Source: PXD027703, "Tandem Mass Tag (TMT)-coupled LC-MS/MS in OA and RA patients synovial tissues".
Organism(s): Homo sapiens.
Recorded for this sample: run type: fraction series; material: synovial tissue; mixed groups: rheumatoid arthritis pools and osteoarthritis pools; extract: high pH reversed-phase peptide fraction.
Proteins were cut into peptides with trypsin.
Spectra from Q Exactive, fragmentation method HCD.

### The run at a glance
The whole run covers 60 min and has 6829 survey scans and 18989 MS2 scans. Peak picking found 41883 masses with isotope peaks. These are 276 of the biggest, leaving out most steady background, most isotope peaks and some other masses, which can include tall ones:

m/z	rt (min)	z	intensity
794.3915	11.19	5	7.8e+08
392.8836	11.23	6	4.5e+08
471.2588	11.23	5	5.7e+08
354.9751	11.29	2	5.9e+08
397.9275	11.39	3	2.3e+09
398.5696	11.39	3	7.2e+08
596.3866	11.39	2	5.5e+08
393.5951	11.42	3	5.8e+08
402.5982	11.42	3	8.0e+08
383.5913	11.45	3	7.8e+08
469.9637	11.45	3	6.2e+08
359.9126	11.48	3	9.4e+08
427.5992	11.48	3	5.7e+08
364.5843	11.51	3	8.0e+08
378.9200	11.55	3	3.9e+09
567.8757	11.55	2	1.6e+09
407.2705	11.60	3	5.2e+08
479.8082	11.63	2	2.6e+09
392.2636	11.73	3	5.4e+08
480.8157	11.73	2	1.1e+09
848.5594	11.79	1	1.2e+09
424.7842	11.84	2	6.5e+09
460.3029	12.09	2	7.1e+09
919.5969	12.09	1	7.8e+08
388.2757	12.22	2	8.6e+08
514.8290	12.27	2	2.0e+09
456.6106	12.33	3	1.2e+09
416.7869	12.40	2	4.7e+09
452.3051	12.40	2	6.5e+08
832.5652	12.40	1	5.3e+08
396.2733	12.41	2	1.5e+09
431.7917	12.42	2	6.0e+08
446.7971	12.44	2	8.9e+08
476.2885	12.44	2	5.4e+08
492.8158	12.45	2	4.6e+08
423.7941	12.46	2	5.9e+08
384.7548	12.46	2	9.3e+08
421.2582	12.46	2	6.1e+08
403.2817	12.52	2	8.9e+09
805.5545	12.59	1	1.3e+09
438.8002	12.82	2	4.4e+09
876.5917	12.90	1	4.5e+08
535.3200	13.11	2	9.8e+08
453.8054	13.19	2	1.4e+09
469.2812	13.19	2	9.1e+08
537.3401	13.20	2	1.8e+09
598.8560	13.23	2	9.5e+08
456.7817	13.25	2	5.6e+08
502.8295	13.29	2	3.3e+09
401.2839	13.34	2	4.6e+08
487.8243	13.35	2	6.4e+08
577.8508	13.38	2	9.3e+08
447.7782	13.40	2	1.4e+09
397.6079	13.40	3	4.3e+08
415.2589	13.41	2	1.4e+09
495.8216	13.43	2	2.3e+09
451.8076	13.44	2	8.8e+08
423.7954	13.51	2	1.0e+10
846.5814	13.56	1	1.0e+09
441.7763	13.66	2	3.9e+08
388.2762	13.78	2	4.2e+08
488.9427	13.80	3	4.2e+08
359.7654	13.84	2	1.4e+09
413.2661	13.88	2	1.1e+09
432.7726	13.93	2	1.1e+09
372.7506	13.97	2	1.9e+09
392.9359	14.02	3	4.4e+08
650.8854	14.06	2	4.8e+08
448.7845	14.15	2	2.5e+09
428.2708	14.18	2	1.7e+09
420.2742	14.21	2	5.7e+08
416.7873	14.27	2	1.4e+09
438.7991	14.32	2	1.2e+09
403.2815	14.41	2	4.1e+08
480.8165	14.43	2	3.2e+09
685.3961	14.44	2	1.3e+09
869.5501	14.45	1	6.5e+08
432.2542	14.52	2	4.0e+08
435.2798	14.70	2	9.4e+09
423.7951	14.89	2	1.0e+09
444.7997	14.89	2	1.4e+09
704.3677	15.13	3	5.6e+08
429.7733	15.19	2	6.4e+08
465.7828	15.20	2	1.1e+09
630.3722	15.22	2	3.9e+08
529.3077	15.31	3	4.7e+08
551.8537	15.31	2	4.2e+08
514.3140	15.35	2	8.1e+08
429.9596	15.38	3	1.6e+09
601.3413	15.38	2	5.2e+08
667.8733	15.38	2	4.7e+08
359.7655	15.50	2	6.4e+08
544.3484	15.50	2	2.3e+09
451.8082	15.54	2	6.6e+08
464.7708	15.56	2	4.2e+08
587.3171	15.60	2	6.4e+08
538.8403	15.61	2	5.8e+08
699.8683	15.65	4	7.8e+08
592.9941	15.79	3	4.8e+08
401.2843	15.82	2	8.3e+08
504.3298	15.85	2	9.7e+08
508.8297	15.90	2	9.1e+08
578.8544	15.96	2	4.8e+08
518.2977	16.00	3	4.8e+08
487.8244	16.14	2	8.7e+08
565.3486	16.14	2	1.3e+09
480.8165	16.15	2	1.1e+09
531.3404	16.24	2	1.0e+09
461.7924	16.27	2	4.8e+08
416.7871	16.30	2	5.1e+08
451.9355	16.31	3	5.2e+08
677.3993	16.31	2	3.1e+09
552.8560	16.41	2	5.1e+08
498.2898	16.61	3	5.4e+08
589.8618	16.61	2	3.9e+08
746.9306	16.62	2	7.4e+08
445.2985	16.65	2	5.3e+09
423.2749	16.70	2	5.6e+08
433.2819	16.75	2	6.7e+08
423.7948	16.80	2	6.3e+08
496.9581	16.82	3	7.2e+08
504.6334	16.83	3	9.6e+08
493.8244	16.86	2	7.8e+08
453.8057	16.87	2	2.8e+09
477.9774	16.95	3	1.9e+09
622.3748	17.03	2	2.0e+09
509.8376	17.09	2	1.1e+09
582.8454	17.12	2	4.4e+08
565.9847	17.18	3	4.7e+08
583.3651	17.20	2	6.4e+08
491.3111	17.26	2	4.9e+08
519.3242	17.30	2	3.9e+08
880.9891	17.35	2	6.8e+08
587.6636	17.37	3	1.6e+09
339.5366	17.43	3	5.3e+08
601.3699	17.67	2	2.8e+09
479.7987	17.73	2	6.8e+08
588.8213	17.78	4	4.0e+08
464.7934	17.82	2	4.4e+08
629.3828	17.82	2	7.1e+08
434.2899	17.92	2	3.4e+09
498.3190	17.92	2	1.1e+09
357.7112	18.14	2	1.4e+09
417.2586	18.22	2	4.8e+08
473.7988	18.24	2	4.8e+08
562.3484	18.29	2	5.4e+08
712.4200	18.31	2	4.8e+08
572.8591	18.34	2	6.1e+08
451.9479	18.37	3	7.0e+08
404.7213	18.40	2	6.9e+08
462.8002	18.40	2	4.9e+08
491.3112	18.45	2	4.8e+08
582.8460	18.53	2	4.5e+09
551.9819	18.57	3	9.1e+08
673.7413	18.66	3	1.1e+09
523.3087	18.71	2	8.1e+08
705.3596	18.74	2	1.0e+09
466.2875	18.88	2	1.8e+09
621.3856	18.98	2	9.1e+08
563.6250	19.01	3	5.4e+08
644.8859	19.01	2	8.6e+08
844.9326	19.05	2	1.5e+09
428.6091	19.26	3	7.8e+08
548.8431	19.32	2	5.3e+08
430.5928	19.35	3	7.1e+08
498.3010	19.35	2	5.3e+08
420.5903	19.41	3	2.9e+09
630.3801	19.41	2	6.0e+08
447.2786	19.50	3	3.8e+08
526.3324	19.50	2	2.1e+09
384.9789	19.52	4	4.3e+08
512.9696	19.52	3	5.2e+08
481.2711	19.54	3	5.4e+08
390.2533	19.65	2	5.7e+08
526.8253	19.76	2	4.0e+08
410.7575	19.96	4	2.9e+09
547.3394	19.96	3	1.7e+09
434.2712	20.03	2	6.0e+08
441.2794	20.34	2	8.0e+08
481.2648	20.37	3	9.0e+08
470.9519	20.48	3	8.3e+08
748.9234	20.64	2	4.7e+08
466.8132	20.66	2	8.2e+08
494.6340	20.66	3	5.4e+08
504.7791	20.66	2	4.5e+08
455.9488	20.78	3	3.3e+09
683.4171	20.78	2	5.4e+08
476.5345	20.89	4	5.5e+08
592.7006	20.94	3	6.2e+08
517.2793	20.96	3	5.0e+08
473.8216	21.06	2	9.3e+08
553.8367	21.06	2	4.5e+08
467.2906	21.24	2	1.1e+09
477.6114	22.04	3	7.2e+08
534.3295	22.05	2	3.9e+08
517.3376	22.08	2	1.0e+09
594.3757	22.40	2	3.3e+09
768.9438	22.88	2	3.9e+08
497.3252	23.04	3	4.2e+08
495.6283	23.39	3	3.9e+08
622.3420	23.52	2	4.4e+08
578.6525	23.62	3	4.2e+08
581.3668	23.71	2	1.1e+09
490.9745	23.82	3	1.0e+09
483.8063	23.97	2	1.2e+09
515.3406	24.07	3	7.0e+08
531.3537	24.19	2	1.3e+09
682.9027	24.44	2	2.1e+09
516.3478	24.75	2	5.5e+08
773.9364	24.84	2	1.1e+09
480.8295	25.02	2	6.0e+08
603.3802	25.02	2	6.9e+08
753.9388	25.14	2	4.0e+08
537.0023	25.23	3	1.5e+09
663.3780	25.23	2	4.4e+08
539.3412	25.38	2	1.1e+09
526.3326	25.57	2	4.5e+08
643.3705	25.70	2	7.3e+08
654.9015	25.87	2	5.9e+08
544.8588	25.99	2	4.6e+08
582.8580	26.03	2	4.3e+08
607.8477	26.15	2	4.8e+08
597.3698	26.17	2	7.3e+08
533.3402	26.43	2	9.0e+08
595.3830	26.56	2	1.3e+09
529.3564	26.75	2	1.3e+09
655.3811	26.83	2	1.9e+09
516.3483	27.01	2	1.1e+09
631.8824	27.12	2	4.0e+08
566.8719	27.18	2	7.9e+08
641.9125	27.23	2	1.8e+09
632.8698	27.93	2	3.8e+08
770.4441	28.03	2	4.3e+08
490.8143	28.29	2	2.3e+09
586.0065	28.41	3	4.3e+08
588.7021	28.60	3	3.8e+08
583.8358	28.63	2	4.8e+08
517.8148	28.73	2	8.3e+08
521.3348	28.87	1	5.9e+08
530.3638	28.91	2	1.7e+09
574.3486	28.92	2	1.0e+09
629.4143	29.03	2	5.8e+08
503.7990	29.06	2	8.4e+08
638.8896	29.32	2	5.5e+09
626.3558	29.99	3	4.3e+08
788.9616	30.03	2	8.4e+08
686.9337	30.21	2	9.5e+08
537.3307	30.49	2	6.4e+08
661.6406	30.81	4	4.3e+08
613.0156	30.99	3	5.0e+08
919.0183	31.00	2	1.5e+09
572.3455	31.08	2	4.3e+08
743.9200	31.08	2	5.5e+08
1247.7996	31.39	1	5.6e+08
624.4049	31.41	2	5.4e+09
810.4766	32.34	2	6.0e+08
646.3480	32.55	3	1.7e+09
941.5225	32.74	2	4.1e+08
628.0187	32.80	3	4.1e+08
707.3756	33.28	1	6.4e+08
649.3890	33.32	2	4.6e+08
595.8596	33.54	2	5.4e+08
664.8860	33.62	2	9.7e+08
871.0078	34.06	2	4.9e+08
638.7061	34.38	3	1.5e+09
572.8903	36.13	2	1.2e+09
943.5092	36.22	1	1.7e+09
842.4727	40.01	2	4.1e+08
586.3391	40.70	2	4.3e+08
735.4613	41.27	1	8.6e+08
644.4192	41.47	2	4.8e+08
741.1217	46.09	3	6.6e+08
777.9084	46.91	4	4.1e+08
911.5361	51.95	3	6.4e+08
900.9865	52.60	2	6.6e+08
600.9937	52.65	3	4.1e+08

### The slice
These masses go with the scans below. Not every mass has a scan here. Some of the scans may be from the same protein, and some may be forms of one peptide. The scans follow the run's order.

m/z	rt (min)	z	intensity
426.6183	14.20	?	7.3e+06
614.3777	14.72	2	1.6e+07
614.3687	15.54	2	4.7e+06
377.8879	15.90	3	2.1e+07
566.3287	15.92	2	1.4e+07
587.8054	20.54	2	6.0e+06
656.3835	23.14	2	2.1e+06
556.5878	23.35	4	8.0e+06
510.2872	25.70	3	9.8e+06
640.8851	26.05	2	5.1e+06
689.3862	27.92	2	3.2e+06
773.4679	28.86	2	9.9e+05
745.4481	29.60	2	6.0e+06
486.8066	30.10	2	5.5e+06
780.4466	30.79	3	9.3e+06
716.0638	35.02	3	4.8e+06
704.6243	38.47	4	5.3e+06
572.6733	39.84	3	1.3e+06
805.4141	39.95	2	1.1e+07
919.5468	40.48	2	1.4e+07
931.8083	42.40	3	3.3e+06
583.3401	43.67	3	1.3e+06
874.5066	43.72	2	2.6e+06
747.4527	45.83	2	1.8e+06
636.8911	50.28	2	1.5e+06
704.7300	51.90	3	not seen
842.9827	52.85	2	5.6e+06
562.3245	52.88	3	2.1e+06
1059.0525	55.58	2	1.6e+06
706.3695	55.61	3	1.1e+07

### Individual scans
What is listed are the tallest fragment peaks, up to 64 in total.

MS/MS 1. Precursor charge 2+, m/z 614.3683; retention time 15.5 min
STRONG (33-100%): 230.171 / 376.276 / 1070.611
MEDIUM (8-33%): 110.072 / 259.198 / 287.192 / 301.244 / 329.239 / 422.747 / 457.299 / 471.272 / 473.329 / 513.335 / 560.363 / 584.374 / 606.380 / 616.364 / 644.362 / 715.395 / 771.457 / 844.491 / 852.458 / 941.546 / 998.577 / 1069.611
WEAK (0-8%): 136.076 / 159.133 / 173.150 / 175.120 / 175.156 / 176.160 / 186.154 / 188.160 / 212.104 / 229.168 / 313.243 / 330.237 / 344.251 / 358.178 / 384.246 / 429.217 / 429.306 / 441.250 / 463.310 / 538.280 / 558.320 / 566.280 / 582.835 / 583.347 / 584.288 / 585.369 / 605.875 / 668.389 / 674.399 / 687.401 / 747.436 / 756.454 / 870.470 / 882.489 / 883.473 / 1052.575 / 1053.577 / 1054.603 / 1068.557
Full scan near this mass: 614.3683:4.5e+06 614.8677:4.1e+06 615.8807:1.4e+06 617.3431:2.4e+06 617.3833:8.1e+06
Peptide: [TMT6plex]-GPPYAHK[TMT6plex]
Estimated probability: 0.99
Marked peaks: [(110.072, "Imm-H"), (136.076, "Imm-Y"), (230.171, "cleaved tag"), (259.198, "a_1"), (287.192, "b_1"), (358.178, "int(PPY)"), (376.276, "y_1"), (384.246, "b_2"), (422.747, "y_5(2+)"), (429.217, "int(PPYA)"), (471.272, "y_6(2+)"), (513.335, "y_2"), (584.374, "y_3"), (616.364, "a_4"), (644.362, "b_4"), (687.401, "a_5"), (715.395, "b_5"), (747.436, "y_4"), (844.491, "y_5"), (852.458, "b_6"), (941.546, "y_6")]

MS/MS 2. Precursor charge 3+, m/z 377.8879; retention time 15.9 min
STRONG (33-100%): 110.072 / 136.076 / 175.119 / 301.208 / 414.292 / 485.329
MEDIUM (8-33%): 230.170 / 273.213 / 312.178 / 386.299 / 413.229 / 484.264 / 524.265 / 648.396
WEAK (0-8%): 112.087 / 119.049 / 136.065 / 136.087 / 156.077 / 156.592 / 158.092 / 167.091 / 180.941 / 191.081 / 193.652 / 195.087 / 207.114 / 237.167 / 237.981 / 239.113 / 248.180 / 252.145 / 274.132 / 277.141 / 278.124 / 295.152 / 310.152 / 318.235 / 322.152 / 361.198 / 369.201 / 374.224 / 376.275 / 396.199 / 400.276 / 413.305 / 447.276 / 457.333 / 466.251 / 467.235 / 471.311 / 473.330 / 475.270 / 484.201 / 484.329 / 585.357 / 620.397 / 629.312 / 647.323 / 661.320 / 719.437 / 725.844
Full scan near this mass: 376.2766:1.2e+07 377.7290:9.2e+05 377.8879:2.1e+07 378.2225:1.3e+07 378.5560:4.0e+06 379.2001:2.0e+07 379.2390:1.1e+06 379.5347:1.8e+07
Peptide: [TMT6plex]-AIAYATHR
Estimated probability: 0.99
Marked peaks: [(110.072, "Imm-H"), (112.087, "Imm-R-NH3"), (136.076, "Imm-Y"), (156.592, "y_2(2+)"), (158.092, "y_1-NH3"), (175.119, "y_1"), (207.114, "y_3(2+)"), (230.170, "cleaved tag"), (239.113, "int(TH)"), (273.213, "a_1"), (295.152, "y_2-NH3"), (301.208, "b_1"), (310.152, "int(ATH)"), (312.178, "y_2"), (386.299, "a_2"), (396.199, "y_3-NH3"), (413.229, "y_3"), (414.292, "b_2"), (457.333, "a_3"), (466.251, "y_4-H2O"), (467.235, "y_4-NH3"), (484.264, "y_4"), (485.329, "b_3"), (620.397, "a_4"), (629.312, "y_5-H2O"), (647.323, "y_5"), (648.396, "b_4"), (719.437, "b_5")]

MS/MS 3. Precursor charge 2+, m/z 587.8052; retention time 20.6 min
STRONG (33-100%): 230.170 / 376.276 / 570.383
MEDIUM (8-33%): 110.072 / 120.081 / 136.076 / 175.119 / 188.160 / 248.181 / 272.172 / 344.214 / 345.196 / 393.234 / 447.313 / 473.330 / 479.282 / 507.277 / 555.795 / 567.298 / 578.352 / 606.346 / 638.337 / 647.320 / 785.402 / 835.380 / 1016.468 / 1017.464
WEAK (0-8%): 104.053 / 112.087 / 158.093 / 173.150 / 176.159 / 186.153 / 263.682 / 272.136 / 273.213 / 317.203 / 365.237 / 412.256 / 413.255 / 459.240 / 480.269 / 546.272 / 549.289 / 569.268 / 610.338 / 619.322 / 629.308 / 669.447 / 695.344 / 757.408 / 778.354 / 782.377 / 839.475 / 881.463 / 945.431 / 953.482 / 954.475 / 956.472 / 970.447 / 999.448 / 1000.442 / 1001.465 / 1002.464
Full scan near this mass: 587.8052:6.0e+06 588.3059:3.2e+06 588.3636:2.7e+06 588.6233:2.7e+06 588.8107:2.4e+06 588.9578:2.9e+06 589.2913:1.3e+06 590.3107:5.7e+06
Peptide: [TMT6plex]-YSSAFTNR
Estimated probability: 0.99
Marked peaks: [(112.087, "Imm-R-NH3"), (120.081, "Imm-F"), (136.076, "Imm-Y"), (158.093, "y_1-NH3"), (175.119, "y_1"), (230.170, "cleaved tag"), (272.136, "y_2-NH3"), (365.237, "a_1"), (393.234, "b_1"), (480.269, "b_2"), (549.289, "b_3-H2O"), (567.298, "b_3"), (610.338, "a_4"), (638.337, "b_4"), (695.344, "y_6"), (757.408, "a_5"), (782.377, "y_7"), (785.402, "b_5")]

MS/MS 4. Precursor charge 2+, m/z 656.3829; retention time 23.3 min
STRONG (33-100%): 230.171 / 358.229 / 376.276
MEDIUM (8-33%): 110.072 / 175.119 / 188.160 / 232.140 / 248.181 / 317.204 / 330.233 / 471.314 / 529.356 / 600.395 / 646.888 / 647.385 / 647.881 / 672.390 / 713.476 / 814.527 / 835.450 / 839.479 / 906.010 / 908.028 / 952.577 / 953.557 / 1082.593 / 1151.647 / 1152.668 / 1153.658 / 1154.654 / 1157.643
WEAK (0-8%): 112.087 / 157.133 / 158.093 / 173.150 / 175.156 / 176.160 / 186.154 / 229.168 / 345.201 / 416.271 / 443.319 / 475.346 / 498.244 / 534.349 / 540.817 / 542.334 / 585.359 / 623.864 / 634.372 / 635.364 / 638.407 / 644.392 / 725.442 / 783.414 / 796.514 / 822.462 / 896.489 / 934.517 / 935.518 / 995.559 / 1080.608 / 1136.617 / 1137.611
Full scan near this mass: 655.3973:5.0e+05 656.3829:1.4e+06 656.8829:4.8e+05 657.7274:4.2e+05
Peptide: [TMT6plex]-SVLALTHEGR
Estimated probability: 0.99
Marked peaks: [(110.072, "Imm-H"), (112.087, "Imm-R-NH3"), (158.093, "y_1-NH3"), (175.119, "y_1"), (230.171, "cleaved tag"), (232.140, "y_2"), (317.204, "b_1"), (416.271, "b_2"), (498.244, "y_4"), (529.356, "b_3"), (540.817, "b_8(2+)"), (600.395, "b_4"), (647.385, "precursor-H2O(2+)"), (647.881, "precursor-NH3(2+)"), (713.476, "b_5"), (783.414, "y_7"), (796.514, "b_6-H2O"), (814.527, "b_6"), (896.489, "y_8"), (995.559, "y_9")]
Probably co-isolated: [TMT6plex]-QINSYVK[TMT6plex] [z=2] - y_1 376.276, b_2 471.314, y_2 475.346, b_3 585.359, y_3 638.407, b_4 672.390, y_4 725.442, b_5 835.450, y_5 839.479, b_6 934.517

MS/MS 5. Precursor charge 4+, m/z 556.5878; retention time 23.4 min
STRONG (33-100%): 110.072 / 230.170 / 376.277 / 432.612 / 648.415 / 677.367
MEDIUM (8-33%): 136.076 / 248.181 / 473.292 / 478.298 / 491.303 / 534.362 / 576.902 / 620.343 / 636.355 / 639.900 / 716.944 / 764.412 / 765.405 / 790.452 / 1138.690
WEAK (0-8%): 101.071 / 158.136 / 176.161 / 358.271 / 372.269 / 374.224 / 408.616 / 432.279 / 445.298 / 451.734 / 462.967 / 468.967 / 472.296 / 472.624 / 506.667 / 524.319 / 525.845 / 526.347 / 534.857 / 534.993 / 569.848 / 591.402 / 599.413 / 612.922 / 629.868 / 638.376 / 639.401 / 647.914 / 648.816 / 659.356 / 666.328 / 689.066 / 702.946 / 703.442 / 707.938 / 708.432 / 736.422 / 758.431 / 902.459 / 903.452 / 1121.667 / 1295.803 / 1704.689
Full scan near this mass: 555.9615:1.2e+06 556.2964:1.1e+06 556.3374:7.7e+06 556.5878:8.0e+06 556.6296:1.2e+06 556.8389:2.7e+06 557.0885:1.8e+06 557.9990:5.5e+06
Peptide: [TMT6plex]-RK[TMT6plex]PLNIDHLGEDK[TMT6plex] selected as M+1
Estimated probability: 0.99
Marked peaks: [(110.072, "Imm-H"), (230.170, "cleaved tag"), (372.269, "b_2(2+)"), (376.277, "y_1"), (432.612, "b_7(3+)"), (473.292, "y_2-H2O"), (478.298, "b_8(3+)"), (491.303, "y_2"), (525.845, "b_5-NH3(2+)"), (526.347, "b_5-NH3(2+) M+1"), (534.362, "b_5(2+)"), (620.343, "y_3"), (639.900, "b_7-NH3(2+)"), (648.415, "b_7(2+)"), (659.356, "y_4-H2O"), (677.367, "y_4"), (707.938, "b_8-H2O(2+)"), (708.432, "b_8-NH3(2+)"), (716.944, "b_8(2+)"), (790.452, "y_5")]

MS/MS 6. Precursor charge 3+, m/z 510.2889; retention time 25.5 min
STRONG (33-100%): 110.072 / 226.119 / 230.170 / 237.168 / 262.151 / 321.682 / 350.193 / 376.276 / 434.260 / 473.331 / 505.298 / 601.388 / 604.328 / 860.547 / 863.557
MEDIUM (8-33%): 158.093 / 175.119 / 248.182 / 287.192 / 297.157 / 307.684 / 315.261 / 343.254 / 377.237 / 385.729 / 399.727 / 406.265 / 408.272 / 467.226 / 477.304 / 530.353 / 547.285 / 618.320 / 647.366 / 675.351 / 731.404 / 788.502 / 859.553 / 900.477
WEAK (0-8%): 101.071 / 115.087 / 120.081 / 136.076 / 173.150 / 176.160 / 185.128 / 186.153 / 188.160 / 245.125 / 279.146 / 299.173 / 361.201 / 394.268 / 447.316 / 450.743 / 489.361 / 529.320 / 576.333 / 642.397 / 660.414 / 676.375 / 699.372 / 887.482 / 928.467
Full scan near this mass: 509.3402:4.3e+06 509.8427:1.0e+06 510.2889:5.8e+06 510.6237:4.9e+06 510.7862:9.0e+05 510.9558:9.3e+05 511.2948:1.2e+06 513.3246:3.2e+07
Peptide: [TMT6plex]-FQHGVIAAVDSR
Estimated probability: 0.99
Marked peaks: [(101.071, "Imm-Q"), (110.072, "Imm-H"), (120.081, "Imm-F"), (158.093, "y_1-NH3"), (175.119, "y_1"), (230.170, "cleaved tag"), (245.125, "y_2-NH3"), (262.151, "y_2"), (321.682, "b_3(2+)"), (350.193, "b_4(2+)"), (377.237, "b_1"), (399.727, "b_5(2+)"), (477.304, "a_2"), (505.298, "b_2"), (547.285, "y_5"), (618.320, "y_6"), (699.372, "b_4"), (731.404, "y_7")]

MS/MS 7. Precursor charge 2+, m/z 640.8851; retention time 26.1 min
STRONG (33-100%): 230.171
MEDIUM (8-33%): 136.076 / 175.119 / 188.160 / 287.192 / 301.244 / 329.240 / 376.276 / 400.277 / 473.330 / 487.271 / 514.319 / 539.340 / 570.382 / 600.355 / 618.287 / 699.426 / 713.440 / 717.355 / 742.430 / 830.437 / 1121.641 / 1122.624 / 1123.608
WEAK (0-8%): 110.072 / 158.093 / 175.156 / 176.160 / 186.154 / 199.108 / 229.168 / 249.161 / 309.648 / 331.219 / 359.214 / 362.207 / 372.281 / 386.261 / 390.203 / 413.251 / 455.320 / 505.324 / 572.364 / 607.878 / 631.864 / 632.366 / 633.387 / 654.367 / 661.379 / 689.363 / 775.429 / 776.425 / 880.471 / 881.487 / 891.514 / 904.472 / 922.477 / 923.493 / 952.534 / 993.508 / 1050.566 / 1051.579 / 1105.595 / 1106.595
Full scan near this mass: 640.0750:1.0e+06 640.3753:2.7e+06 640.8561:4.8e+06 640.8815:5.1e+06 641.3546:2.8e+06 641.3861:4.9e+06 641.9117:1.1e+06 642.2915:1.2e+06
Peptide: [TMT6plex]-VANLDYK[TMT6plex]
Estimated probability: 0.99
Marked peaks: [(136.076, "Imm-Y"), (230.171, "cleaved tag"), (301.244, "a_1"), (329.240, "b_1"), (372.281, "a_2"), (376.276, "y_1"), (400.277, "b_2"), (514.319, "b_3"), (539.340, "y_2"), (632.366, "precursor-NH3(2+)"), (654.367, "y_3"), (742.430, "b_5"), (881.487, "y_5"), (952.534, "y_6")]

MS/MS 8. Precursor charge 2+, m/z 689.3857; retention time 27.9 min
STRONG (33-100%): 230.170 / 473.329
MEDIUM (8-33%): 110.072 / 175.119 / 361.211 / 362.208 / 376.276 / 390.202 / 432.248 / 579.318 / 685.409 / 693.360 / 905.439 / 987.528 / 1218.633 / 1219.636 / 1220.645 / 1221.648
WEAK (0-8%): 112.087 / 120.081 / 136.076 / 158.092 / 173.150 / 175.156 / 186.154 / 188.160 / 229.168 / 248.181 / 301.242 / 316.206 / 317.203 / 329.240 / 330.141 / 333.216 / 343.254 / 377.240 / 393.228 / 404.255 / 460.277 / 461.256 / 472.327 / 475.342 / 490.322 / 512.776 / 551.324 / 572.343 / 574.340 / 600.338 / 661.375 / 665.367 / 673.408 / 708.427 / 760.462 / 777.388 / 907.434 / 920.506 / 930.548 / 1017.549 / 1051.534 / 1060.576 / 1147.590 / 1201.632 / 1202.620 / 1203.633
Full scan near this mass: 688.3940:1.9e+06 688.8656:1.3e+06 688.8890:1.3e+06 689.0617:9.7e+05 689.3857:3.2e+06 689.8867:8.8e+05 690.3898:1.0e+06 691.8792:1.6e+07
Peptide: no reliable match

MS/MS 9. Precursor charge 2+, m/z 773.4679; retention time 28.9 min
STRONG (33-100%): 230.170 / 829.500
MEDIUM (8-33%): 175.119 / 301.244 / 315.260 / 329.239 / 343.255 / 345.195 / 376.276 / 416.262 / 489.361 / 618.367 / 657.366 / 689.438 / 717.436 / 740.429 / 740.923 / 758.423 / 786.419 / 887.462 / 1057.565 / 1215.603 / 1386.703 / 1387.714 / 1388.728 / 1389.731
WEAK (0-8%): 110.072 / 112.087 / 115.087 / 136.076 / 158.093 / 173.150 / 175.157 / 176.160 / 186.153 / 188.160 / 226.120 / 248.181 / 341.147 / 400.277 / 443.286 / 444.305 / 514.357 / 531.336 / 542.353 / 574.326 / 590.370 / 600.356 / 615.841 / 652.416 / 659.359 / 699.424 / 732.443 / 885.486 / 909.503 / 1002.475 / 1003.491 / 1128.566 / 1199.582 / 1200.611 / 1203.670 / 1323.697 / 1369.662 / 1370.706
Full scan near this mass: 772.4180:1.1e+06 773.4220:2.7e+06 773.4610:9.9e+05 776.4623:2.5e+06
Peptide: [TMT6plex]-LTSSVPGADIK[TMT6plex]
Estimated probability: 0.99
Marked peaks: [(226.120, "int(PGA)"), (230.170, "cleaved tag"), (315.260, "a_1"), (341.147, "int(PGAD)"), (343.255, "b_1"), (376.276, "y_1"), (444.305, "b_2"), (489.361, "y_2"), (531.336, "b_3"), (590.370, "a_4"), (600.356, "b_4-H2O"), (618.367, "b_4"), (689.438, "a_5"), (699.424, "b_5-H2O"), (717.436, "b_5"), (732.443, "y_5"), (829.500, "y_6"), (1057.565, "b_9"), (1203.670, "y_10")]
Probably co-isolated: [TMT6plex]-VNVDEVGGEALGR [z=2] - y_1 175.119, y_4 416.262, b_2 443.286, b_3 542.353, b_5 786.419, b_6 885.486, y_9 887.462, y_12 1215.603

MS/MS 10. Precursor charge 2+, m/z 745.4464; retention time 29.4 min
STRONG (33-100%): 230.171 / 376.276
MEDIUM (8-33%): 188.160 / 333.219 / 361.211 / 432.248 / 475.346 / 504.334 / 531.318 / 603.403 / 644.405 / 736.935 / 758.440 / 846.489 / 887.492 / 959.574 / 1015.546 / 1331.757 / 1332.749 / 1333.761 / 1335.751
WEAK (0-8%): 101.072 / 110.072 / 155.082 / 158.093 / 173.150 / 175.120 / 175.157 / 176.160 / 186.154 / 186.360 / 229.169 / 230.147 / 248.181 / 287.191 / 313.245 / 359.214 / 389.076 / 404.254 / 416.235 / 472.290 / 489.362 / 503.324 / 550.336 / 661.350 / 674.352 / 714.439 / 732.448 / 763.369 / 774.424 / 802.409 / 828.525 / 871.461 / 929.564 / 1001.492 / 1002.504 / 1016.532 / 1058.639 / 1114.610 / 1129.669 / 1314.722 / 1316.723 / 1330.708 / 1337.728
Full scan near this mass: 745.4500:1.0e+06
Peptide: [TMT6plex]-MAVLNEQVK[TMT6plex]
Estimated probability: 0.99
Marked peaks: [(101.072, "Imm-Q"), (230.171, "cleaved tag"), (333.219, "a_1"), (361.211, "b_1"), (376.276, "y_1"), (404.254, "a_2"), (432.248, "b_2"), (475.346, "y_2"), (503.324, "a_3"), (531.318, "b_3"), (603.403, "y_3"), (644.405, "b_4"), (714.439, "y_4-H2O"), (732.448, "y_4"), (736.935, "precursor-NH3(2+)"), (758.440, "b_5"), (846.489, "y_5"), (887.492, "b_6"), (959.574, "y_6"), (1015.546, "b_7"), (1058.639, "y_7"), (1114.610, "b_8"), (1129.669, "y_8")]

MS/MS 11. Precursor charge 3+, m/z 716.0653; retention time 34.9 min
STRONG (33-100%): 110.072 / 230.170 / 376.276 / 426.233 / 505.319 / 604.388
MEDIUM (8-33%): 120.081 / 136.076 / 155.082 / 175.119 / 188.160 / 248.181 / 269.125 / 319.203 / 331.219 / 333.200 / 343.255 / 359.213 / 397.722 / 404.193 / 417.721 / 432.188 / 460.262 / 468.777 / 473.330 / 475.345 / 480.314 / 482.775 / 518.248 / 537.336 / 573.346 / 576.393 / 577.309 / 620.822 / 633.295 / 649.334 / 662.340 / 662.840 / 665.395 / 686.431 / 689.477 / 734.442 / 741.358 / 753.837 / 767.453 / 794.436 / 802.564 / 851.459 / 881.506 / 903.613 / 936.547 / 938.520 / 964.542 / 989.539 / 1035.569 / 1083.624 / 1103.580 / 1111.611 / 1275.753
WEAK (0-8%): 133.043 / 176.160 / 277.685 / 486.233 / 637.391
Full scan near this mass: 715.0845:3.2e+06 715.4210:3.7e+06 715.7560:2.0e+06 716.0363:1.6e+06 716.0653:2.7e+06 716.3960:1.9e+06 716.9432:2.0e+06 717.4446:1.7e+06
Peptide: [TMT6plex]-LHGQEGLFPGNYVEK[TMT6plex]
Estimated probability: 0.99
Marked peaks: [(110.072, "Imm-H"), (120.081, "Imm-F"), (136.076, "Imm-Y"), (155.082, "int(PG)"), (230.170, "cleaved tag"), (269.125, "int(PGN)"), (333.200, "b_4(2+)"), (343.255, "b_1"), (376.276, "y_1"), (397.722, "b_5(2+)"), (417.721, "b_6-NH3(2+)"), (426.233, "b_6(2+)"), (432.188, "int(PGNY)"), (480.314, "b_2"), (482.775, "b_7(2+)"), (505.319, "y_2"), (537.336, "b_3"), (604.388, "y_3"), (665.395, "b_4"), (767.453, "y_4"), (794.436, "b_5"), (851.459, "b_6"), (936.547, "a_7"), (938.520, "y_6"), (964.542, "b_7"), (1035.569, "y_7"), (1111.611, "b_8")]

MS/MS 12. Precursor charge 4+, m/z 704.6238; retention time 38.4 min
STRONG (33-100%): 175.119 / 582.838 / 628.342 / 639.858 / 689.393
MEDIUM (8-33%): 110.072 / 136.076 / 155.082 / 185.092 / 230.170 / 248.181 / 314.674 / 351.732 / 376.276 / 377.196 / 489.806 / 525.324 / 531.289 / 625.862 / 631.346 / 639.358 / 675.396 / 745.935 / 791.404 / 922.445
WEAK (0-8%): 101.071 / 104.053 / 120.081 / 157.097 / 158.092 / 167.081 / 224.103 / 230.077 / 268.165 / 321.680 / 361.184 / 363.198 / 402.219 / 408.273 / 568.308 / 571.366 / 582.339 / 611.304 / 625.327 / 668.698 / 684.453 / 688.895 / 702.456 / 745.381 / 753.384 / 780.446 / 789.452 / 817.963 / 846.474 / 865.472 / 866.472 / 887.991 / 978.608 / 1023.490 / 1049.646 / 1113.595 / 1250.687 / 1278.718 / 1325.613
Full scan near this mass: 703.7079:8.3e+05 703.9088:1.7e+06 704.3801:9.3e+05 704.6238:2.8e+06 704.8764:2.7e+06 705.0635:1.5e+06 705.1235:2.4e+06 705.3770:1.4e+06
Peptide: unidentified

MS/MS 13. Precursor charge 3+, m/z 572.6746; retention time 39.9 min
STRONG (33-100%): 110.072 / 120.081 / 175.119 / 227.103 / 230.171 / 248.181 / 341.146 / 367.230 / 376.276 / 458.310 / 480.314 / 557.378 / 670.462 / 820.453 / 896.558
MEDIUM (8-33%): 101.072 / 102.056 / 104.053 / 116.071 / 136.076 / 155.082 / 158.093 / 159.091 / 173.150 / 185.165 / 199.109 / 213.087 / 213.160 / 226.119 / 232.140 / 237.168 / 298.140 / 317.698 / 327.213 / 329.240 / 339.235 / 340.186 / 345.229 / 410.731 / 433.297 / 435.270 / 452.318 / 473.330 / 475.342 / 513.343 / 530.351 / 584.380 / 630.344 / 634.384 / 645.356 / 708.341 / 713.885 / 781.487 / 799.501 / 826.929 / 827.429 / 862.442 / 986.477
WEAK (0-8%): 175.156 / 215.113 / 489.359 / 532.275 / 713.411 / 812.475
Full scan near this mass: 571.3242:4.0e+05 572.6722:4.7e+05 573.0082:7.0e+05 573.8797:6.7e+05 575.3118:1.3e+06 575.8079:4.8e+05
Peptide: [TMT6plex]-HLPGADPELVLLGR
Estimated probability: 0.99
Marked peaks: [(102.056, "Imm-E"), (110.072, "Imm-H"), (155.082, "int(PG)"), (158.093, "y_1-NH3"), (175.119, "y_1"), (185.165, "int(LV-CO)"), (199.109, "int(PE-CO)"), (213.087, "int(DP)"), (213.160, "int(LV)"), (215.113, "y_2-NH3"), (226.119, "int(PGA)"), (227.103, "int(PE)"), (230.171, "cleaved tag"), (232.140, "y_2"), (317.698, "b_4(2+)"), (327.213, "y_3-H2O"), (339.235, "a_1"), (340.186, "int(PEL)"), (341.146, "int(PGAD)"), (345.229, "y_3"), (367.230, "b_1"), (410.731, "b_6(2+)"), (452.318, "a_2"), (458.310, "y_4"), (480.314, "b_2"), (557.378, "y_5"), (634.384, "b_4"), (670.462, "y_6"), (781.487, "y_7-H2O"), (799.501, "y_7"), (820.453, "b_6"), (896.558, "y_8")]

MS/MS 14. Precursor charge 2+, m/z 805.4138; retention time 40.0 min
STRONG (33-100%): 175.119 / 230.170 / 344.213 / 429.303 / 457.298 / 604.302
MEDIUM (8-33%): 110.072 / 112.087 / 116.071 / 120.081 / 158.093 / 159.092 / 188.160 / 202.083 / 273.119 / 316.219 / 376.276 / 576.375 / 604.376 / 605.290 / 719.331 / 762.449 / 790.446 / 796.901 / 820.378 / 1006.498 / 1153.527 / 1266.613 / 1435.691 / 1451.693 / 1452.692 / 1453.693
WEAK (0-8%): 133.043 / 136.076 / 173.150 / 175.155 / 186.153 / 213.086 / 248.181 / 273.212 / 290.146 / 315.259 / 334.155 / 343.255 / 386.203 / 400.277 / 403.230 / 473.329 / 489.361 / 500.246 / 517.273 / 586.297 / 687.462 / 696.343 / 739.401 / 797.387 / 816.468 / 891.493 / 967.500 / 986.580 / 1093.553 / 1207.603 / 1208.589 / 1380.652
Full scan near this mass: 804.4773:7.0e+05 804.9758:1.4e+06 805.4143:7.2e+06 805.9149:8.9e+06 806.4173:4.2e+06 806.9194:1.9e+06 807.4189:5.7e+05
Peptide: [TMT6plex]-NIFWTDSNLDR
Estimated probability: 0.99
Marked peaks: [(112.087, "Imm-R-NH3"), (120.081, "Imm-F"), (158.093, "y_1-NH3"), (159.092, "Imm-W"), (175.119, "y_1"), (202.083, "int(SN)"), (230.170, "cleaved tag"), (273.119, "y_2-NH3"), (290.146, "y_2"), (316.219, "a_1"), (334.155, "int(FW)"), (344.213, "b_1"), (386.203, "y_3-NH3"), (403.230, "y_3"), (429.303, "a_2"), (457.298, "b_2"), (500.246, "y_4-NH3"), (517.273, "y_4"), (576.375, "a_3"), (586.297, "y_5-H2O"), (604.302, "y_5"), (719.331, "y_6"), (762.449, "a_4"), (790.446, "b_4"), (796.901, "precursor-NH3(2+)"), (820.378, "y_7"), (891.493, "b_5"), (1093.553, "b_7"), (1153.527, "y_9"), (1207.603, "b_8"), (1266.613, "y_10")]

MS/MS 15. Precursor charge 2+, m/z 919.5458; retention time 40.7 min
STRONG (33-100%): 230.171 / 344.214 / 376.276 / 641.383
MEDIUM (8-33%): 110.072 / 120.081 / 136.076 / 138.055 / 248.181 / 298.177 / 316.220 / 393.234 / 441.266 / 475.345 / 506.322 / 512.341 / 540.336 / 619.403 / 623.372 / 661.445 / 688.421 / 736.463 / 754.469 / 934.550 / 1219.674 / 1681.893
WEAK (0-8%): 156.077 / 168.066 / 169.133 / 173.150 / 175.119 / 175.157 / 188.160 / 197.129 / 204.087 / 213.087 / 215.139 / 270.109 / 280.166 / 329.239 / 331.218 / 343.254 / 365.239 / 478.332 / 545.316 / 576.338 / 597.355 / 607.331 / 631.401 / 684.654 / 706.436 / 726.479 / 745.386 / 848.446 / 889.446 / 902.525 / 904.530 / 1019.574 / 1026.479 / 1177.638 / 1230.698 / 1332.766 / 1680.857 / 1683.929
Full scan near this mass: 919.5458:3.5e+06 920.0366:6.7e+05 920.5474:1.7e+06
Peptide: [TMT6plex]-YIISLDQDSVVK[TMT6plex]
Estimated probability: 0.90
Marked peaks: [(136.076, "Imm-Y"), (230.171, "cleaved tag"), (365.239, "a_1"), (376.276, "y_1"), (393.234, "b_1"), (475.345, "y_2"), (506.322, "b_2"), (619.403, "b_3"), (661.445, "y_4"), (688.421, "b_4-H2O"), (706.436, "b_4"), (904.530, "y_6"), (934.550, "b_6"), (1177.638, "b_8"), (1219.674, "y_9"), (1332.766, "y_10")]

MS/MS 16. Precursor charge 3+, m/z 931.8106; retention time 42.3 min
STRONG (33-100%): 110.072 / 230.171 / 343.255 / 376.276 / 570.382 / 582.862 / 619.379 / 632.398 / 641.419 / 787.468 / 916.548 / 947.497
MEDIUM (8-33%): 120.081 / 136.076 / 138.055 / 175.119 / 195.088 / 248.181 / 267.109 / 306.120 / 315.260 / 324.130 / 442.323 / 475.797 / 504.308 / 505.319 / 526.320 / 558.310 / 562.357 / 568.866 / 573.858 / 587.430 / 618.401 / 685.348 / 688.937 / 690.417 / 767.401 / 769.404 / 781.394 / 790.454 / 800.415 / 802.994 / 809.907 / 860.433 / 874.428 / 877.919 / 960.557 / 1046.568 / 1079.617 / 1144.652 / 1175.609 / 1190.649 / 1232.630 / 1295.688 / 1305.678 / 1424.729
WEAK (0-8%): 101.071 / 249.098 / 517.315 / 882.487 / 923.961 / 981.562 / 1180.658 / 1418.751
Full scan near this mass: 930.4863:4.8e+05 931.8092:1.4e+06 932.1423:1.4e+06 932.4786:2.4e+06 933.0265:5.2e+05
Peptide: unknown

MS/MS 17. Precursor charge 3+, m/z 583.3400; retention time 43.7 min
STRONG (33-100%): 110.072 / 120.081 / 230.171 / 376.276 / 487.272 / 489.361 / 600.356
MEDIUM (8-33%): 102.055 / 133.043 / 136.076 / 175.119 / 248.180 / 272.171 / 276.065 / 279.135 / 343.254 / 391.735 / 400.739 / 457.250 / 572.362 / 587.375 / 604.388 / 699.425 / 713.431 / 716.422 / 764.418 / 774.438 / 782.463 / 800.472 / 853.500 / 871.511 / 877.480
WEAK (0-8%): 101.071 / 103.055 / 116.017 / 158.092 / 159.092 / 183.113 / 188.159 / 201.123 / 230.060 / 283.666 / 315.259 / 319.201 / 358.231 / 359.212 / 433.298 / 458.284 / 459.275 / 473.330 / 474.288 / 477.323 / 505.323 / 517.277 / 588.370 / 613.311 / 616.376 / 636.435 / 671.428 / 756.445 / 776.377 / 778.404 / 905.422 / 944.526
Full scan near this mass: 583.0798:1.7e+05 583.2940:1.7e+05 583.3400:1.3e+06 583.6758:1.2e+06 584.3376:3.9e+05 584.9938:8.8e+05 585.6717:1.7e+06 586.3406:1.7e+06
Peptide: [TMT6plex]-EQLVTALC[Carbamidomethyl]DIK[TMT6plex]
Estimated probability: 0.99
Marked peaks: [(101.071, "Imm-Q"), (102.055, "Imm-E"), (133.043, "Imm-C(cam)"), (183.113, "int(VT-H2O)"), (201.123, "int(VT)"), (230.171, "cleaved tag"), (276.065, "int(C[Carbamidomethyl]D)"), (359.212, "b_1"), (376.276, "y_1"), (459.275, "a_2"), (487.272, "b_2"), (489.361, "y_2"), (572.362, "a_3"), (600.356, "b_3"), (604.388, "y_3"), (671.428, "a_4"), (699.425, "b_4"), (764.418, "y_4"), (782.463, "b_5-H2O"), (800.472, "b_5"), (853.500, "b_6-H2O"), (871.511, "b_6")]

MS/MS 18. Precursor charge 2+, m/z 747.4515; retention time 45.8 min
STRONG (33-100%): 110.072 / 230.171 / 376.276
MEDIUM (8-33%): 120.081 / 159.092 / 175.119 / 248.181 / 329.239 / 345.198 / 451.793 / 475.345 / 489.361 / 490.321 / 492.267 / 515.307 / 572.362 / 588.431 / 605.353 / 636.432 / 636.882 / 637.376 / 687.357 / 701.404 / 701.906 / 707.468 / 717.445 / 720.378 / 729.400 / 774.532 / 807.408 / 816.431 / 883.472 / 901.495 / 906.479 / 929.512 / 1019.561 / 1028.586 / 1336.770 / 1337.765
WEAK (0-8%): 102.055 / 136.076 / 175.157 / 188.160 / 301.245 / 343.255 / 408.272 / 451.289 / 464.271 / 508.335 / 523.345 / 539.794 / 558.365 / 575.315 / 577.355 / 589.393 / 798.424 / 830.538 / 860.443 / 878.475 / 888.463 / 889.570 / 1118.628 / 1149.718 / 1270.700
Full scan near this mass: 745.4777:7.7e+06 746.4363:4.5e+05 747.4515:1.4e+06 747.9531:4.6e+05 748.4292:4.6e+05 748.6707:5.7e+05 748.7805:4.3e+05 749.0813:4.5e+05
Peptide: [TMT6plex]-DFIDSVLVK[TMT6plex]
Estimated probability: 0.99
Marked peaks: [(120.081, "Imm-F"), (230.171, "cleaved tag"), (345.198, "b_1"), (376.276, "y_1"), (464.271, "a_2"), (475.345, "y_2"), (492.267, "b_2"), (577.355, "a_3"), (588.431, "y_3"), (605.353, "b_3"), (720.378, "b_4"), (774.532, "y_5"), (807.408, "b_5"), (888.463, "b_6-H2O"), (906.479, "b_6"), (1019.561, "b_7"), (1118.628, "b_8"), (1149.718, "y_8")]

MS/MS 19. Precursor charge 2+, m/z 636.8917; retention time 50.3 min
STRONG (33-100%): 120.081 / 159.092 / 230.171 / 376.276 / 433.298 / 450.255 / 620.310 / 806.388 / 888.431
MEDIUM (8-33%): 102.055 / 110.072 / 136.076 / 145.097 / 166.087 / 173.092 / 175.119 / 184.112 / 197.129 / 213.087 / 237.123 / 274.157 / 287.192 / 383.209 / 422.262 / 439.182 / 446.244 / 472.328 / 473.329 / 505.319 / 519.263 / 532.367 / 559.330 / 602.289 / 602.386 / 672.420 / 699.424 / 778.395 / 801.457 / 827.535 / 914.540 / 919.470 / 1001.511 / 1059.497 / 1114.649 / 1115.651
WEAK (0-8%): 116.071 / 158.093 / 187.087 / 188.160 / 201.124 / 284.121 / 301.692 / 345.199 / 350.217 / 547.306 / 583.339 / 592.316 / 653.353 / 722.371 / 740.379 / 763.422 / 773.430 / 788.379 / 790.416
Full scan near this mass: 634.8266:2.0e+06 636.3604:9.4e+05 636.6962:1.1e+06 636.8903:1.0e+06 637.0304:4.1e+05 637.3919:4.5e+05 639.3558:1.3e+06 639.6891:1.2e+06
Peptide: [TMT6plex]-TDLIELLAR
Estimated probability: 0.90
Marked peaks: [(102.055, "Imm-E"), (158.093, "y_1-NH3"), (175.119, "y_1"), (230.171, "cleaved tag"), (446.244, "b_2"), (472.328, "y_4"), (559.330, "b_3"), (672.420, "b_4"), (801.457, "b_5"), (827.535, "y_7"), (914.540, "b_6")]
Probably co-isolated: [TMT6plex]-GYPPEDIFNLVGK[TMT6plex] [z=3] - y_1 376.276, y_2 433.298, b_2 450.255, y_3 532.367, b_3 547.306, b_6 888.431, b_7 1001.511

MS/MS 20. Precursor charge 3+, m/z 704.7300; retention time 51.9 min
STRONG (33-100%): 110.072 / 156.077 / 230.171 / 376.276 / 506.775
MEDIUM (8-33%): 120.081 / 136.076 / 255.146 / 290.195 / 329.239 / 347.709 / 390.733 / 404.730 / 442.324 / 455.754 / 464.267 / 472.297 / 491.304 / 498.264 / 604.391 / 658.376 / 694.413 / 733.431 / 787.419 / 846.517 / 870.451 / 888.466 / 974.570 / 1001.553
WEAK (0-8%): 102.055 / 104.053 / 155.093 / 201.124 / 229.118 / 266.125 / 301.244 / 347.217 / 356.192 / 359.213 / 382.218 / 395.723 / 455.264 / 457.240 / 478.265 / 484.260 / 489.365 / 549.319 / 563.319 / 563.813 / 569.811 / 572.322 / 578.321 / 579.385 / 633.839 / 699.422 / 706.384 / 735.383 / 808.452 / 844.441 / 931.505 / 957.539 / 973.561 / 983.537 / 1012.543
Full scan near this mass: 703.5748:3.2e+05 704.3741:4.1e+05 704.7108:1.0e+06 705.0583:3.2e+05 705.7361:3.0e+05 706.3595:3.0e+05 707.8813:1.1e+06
Peptide: [TMT6plex]-ELWETLHQLEIDK[TMT6plex]
Estimated probability: 0.99
Marked peaks: [(102.055, "Imm-E"), (110.072, "Imm-H"), (230.171, "cleaved tag"), (359.213, "b_1"), (376.276, "y_1"), (472.297, "b_2"), (491.304, "y_2"), (569.811, "b_7(2+)"), (604.391, "y_3"), (633.839, "b_8(2+)"), (658.376, "b_3"), (733.431, "y_4"), (787.419, "b_4"), (846.517, "y_5"), (870.451, "b_5-H2O"), (888.466, "b_5"), (957.539, "y_6-NH3"), (973.561, "a_6"), (974.570, "y_6"), (983.537, "b_6-H2O"), (1001.553, "b_6")]

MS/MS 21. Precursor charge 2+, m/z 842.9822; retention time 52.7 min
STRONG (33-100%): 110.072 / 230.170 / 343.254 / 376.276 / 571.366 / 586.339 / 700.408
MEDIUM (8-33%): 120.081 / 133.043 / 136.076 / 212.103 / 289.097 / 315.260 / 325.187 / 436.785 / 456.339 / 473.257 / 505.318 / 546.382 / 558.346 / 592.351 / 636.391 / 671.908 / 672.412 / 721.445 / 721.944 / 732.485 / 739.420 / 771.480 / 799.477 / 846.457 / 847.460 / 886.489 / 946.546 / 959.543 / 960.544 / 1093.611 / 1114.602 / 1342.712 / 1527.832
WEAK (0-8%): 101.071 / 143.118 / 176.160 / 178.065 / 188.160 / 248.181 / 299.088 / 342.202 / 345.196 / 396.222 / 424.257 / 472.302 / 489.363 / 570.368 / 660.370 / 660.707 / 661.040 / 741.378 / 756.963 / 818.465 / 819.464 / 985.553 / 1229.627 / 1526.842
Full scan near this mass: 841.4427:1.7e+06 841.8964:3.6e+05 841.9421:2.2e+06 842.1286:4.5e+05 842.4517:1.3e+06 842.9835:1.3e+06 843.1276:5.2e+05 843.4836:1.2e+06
Peptide: [TMT6plex]-LLDEVFFSEK[TMT6plex]
Estimated probability: 0.99
Marked peaks: [(120.081, "Imm-F"), (230.170, "cleaved tag"), (315.260, "a_1"), (343.254, "b_1"), (376.276, "y_1"), (456.339, "b_2"), (505.318, "y_2"), (571.366, "b_3"), (592.351, "y_3"), (672.412, "a_4"), (700.408, "b_4"), (739.420, "y_4"), (771.480, "a_5"), (799.477, "b_5"), (886.489, "y_5"), (946.546, "b_6"), (985.553, "y_6"), (1093.611, "b_7"), (1114.602, "y_7"), (1229.627, "y_8"), (1342.712, "y_9")]

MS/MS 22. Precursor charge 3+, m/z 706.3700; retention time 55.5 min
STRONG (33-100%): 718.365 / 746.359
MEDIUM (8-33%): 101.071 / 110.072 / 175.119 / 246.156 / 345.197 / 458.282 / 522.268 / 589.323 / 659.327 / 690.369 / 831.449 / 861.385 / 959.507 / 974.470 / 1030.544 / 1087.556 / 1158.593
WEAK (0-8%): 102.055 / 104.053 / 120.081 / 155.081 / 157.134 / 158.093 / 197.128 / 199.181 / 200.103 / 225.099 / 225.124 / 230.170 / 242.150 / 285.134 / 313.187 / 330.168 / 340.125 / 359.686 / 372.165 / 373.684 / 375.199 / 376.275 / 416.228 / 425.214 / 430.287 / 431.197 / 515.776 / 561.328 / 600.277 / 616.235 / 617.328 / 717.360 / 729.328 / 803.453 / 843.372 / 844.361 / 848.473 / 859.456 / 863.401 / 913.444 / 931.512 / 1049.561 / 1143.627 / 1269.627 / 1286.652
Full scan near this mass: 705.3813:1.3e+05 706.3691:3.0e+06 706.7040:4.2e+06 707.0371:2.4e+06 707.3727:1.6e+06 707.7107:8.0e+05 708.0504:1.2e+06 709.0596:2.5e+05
Peptide: [TMT6plex]-DLMELQALIDSHFEAR
Estimated probability: 0.99
Marked peaks: [(101.071, "Imm-Q"), (102.055, "Imm-E"), (104.053, "Imm-M"), (110.072, "Imm-H"), (120.081, "Imm-F"), (158.093, "y_1-NH3"), (175.119, "y_1"), (200.103, "int(QA)"), (225.099, "int(SH)"), (230.170, "cleaved tag"), (242.150, "int(LQ)"), (246.156, "y_2"), (285.134, "int(HF)"), (313.187, "int(LQA)"), (330.168, "y_5(2+)"), (340.125, "int(DSH)"), (345.197, "b_1"), (372.165, "int(SHF)"), (373.684, "y_6(2+)"), (375.199, "y_3"), (430.287, "a_2"), (431.197, "y_7(2+)"), (458.282, "b_2"), (522.268, "y_4"), (561.328, "a_3"), (589.323, "b_3"), (659.327, "y_5"), (690.369, "a_4"), (718.365, "b_4"), (729.328, "y_6-NH3"), (746.359, "y_6"), (803.453, "a_5"), (831.449, "b_5"), (843.372, "y_7-H2O"), (844.361, "y_7-NH3"), (861.385, "y_7"), (931.512, "a_6"), (959.507, "b_6"), (974.470, "y_8"), (1030.544, "b_7"), (1087.556, "y_9"), (1143.627, "b_8"), (1158.593, "y_10"), (1269.627, "y_11-NH3"), (1286.652, "y_11")]

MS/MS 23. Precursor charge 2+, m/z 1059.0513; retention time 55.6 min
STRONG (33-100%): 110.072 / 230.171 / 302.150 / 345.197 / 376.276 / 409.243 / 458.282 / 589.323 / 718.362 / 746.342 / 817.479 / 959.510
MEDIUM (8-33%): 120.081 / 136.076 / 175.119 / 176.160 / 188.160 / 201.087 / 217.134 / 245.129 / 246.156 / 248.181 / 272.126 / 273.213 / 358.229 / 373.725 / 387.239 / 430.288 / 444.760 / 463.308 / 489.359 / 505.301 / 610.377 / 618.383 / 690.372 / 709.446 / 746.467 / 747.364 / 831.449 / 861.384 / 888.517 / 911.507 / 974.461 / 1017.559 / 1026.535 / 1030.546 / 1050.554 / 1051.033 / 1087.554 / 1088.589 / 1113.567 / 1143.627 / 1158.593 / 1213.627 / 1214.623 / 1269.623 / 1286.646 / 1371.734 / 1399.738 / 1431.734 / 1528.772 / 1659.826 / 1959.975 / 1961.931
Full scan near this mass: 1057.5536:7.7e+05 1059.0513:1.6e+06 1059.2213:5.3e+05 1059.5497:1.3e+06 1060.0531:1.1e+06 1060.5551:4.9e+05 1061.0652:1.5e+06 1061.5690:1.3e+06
Same neutral mass as scan 22, at another charge and at about the same time. Shared peaks include that scan's b_8, y_1, y_2, y_7, y_8, y_9, y_10 and y_11.
Peptide: [TMT6plex]-DLMELQALIDSHFEAR
Estimated probability: 0.99
Marked peaks: [(110.072, "Imm-H"), (120.081, "Imm-F"), (175.119, "y_1"), (230.171, "cleaved tag"), (246.156, "y_2"), (345.197, "b_1"), (430.288, "a_2"), (458.282, "b_2"), (589.323, "b_3"), (690.372, "a_4"), (718.362, "b_4"), (831.449, "b_5"), (861.384, "y_7"), (959.510, "b_6"), (974.461, "y_8"), (1030.546, "b_7"), (1087.554, "y_9"), (1143.627, "b_8"), (1158.593, "y_10"), (1269.623, "y_11-NH3"), (1286.646, "y_11"), (1371.734, "b_10"), (1399.738, "y_12"), (1528.772, "y_13"), (1659.826, "y_14")]

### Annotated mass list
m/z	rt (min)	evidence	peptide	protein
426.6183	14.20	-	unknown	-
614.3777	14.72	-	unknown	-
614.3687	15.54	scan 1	[TMT6plex]-GPPYAHK[TMT6plex]	MAGT1 (or a close relative)
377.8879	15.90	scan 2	[TMT6plex]-AIAYATHR	PSMB8
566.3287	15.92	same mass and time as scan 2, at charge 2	[TMT6plex]-AIAYATHR	PSMB8
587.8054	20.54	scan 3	[TMT6plex]-YSSAFTNR	MAGT1
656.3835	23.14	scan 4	[TMT6plex]-SVLALTHEGR	PTGFRN
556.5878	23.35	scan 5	[TMT6plex]-RK[TMT6plex]PLNIDHLGEDK[TMT6plex] selected as M+1	TNNT3
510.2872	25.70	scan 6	[TMT6plex]-FQHGVIAAVDSR	PSMB8
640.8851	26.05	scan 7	[TMT6plex]-VANLDYK[TMT6plex]	HNRNPM
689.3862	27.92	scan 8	unknown	-
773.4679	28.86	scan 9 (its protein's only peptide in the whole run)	[TMT6plex]-LTSSVPGADIK[TMT6plex]	IQSEC1 (rests on one peptide)
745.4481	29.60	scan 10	[TMT6plex]-MAVLNEQVK[TMT6plex]	NASP
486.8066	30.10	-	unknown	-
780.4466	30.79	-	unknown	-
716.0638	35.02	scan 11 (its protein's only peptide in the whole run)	[TMT6plex]-LHGQEGLFPGNYVEK[TMT6plex]	MYO1F (rests on one peptide)
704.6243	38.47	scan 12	unknown	-
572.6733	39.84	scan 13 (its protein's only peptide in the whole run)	[TMT6plex]-HLPGADPELVLLGR	SELENOM (rests on one peptide)
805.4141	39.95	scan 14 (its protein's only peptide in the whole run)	[TMT6plex]-NIFWTDSNLDR	NID1 (rests on one peptide)
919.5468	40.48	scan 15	[TMT6plex]-YIISLDQDSVVK[TMT6plex]	PTGFRN
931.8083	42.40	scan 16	unknown	-
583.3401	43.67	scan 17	[TMT6plex]-EQLVTALC[Carbamidomethyl]DIK[TMT6plex]	PSMA4
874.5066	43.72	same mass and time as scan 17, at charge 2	[TMT6plex]-EQLVTALC[Carbamidomethyl]DIK[TMT6plex]	PSMA4
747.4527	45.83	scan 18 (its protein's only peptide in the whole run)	[TMT6plex]-DFIDSVLVK[TMT6plex]	TOM1L2 (rests on one peptide)
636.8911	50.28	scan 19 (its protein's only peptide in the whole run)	[TMT6plex]-TDLIELLAR	FRYL (rests on one peptide)
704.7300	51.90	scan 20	[TMT6plex]-ELWETLHQLEIDK[TMT6plex]	TNNT3
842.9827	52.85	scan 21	[TMT6plex]-LLDEVFFSEK[TMT6plex]	PSMA4
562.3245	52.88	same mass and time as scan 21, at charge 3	[TMT6plex]-LLDEVFFSEK[TMT6plex]	PSMA4
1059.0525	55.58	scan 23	[TMT6plex]-DLMELQALIDSHFEAR	TNNT3
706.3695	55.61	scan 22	[TMT6plex]-DLMELQALIDSHFEAR	TNNT3

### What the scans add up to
- Scans 1 and 3: 2 peptides of Dolichyl-diphosphooligosaccharide--protein glycosyltransferase subunit MAGT1 (MAGT1, Q9H0U3). These scans cover residues 106-113 and 241-247 of its 335 residues. 1 of the peptides could also come from a close relative.
- Scans 2 and 6: 2 peptides of Proteasome subunit beta type-8 (PSMB8, P28062). These scans cover residues 80-91 and 231-238 of its 276 residues.
- Scans 4 and 15: 2 peptides of Prostaglandin F2 receptor negative regulator (PTGFRN, Q9P2B2). These scans cover residues 195-204 and 604-615 of its 879 residues.
- Scans 5, 20, 22 and 23: 3 peptides of Troponin T, fast skeletal muscle (TNNT3, P45378). These scans cover residues 78-93, 194-206 and 213-225 of its 269 residues.
- Scans 17 and 21: 2 peptides of Proteasome subunit alpha type-4 (PSMA4, P25789). These scans cover residues 55-64 and 108-118 of its 261 residues.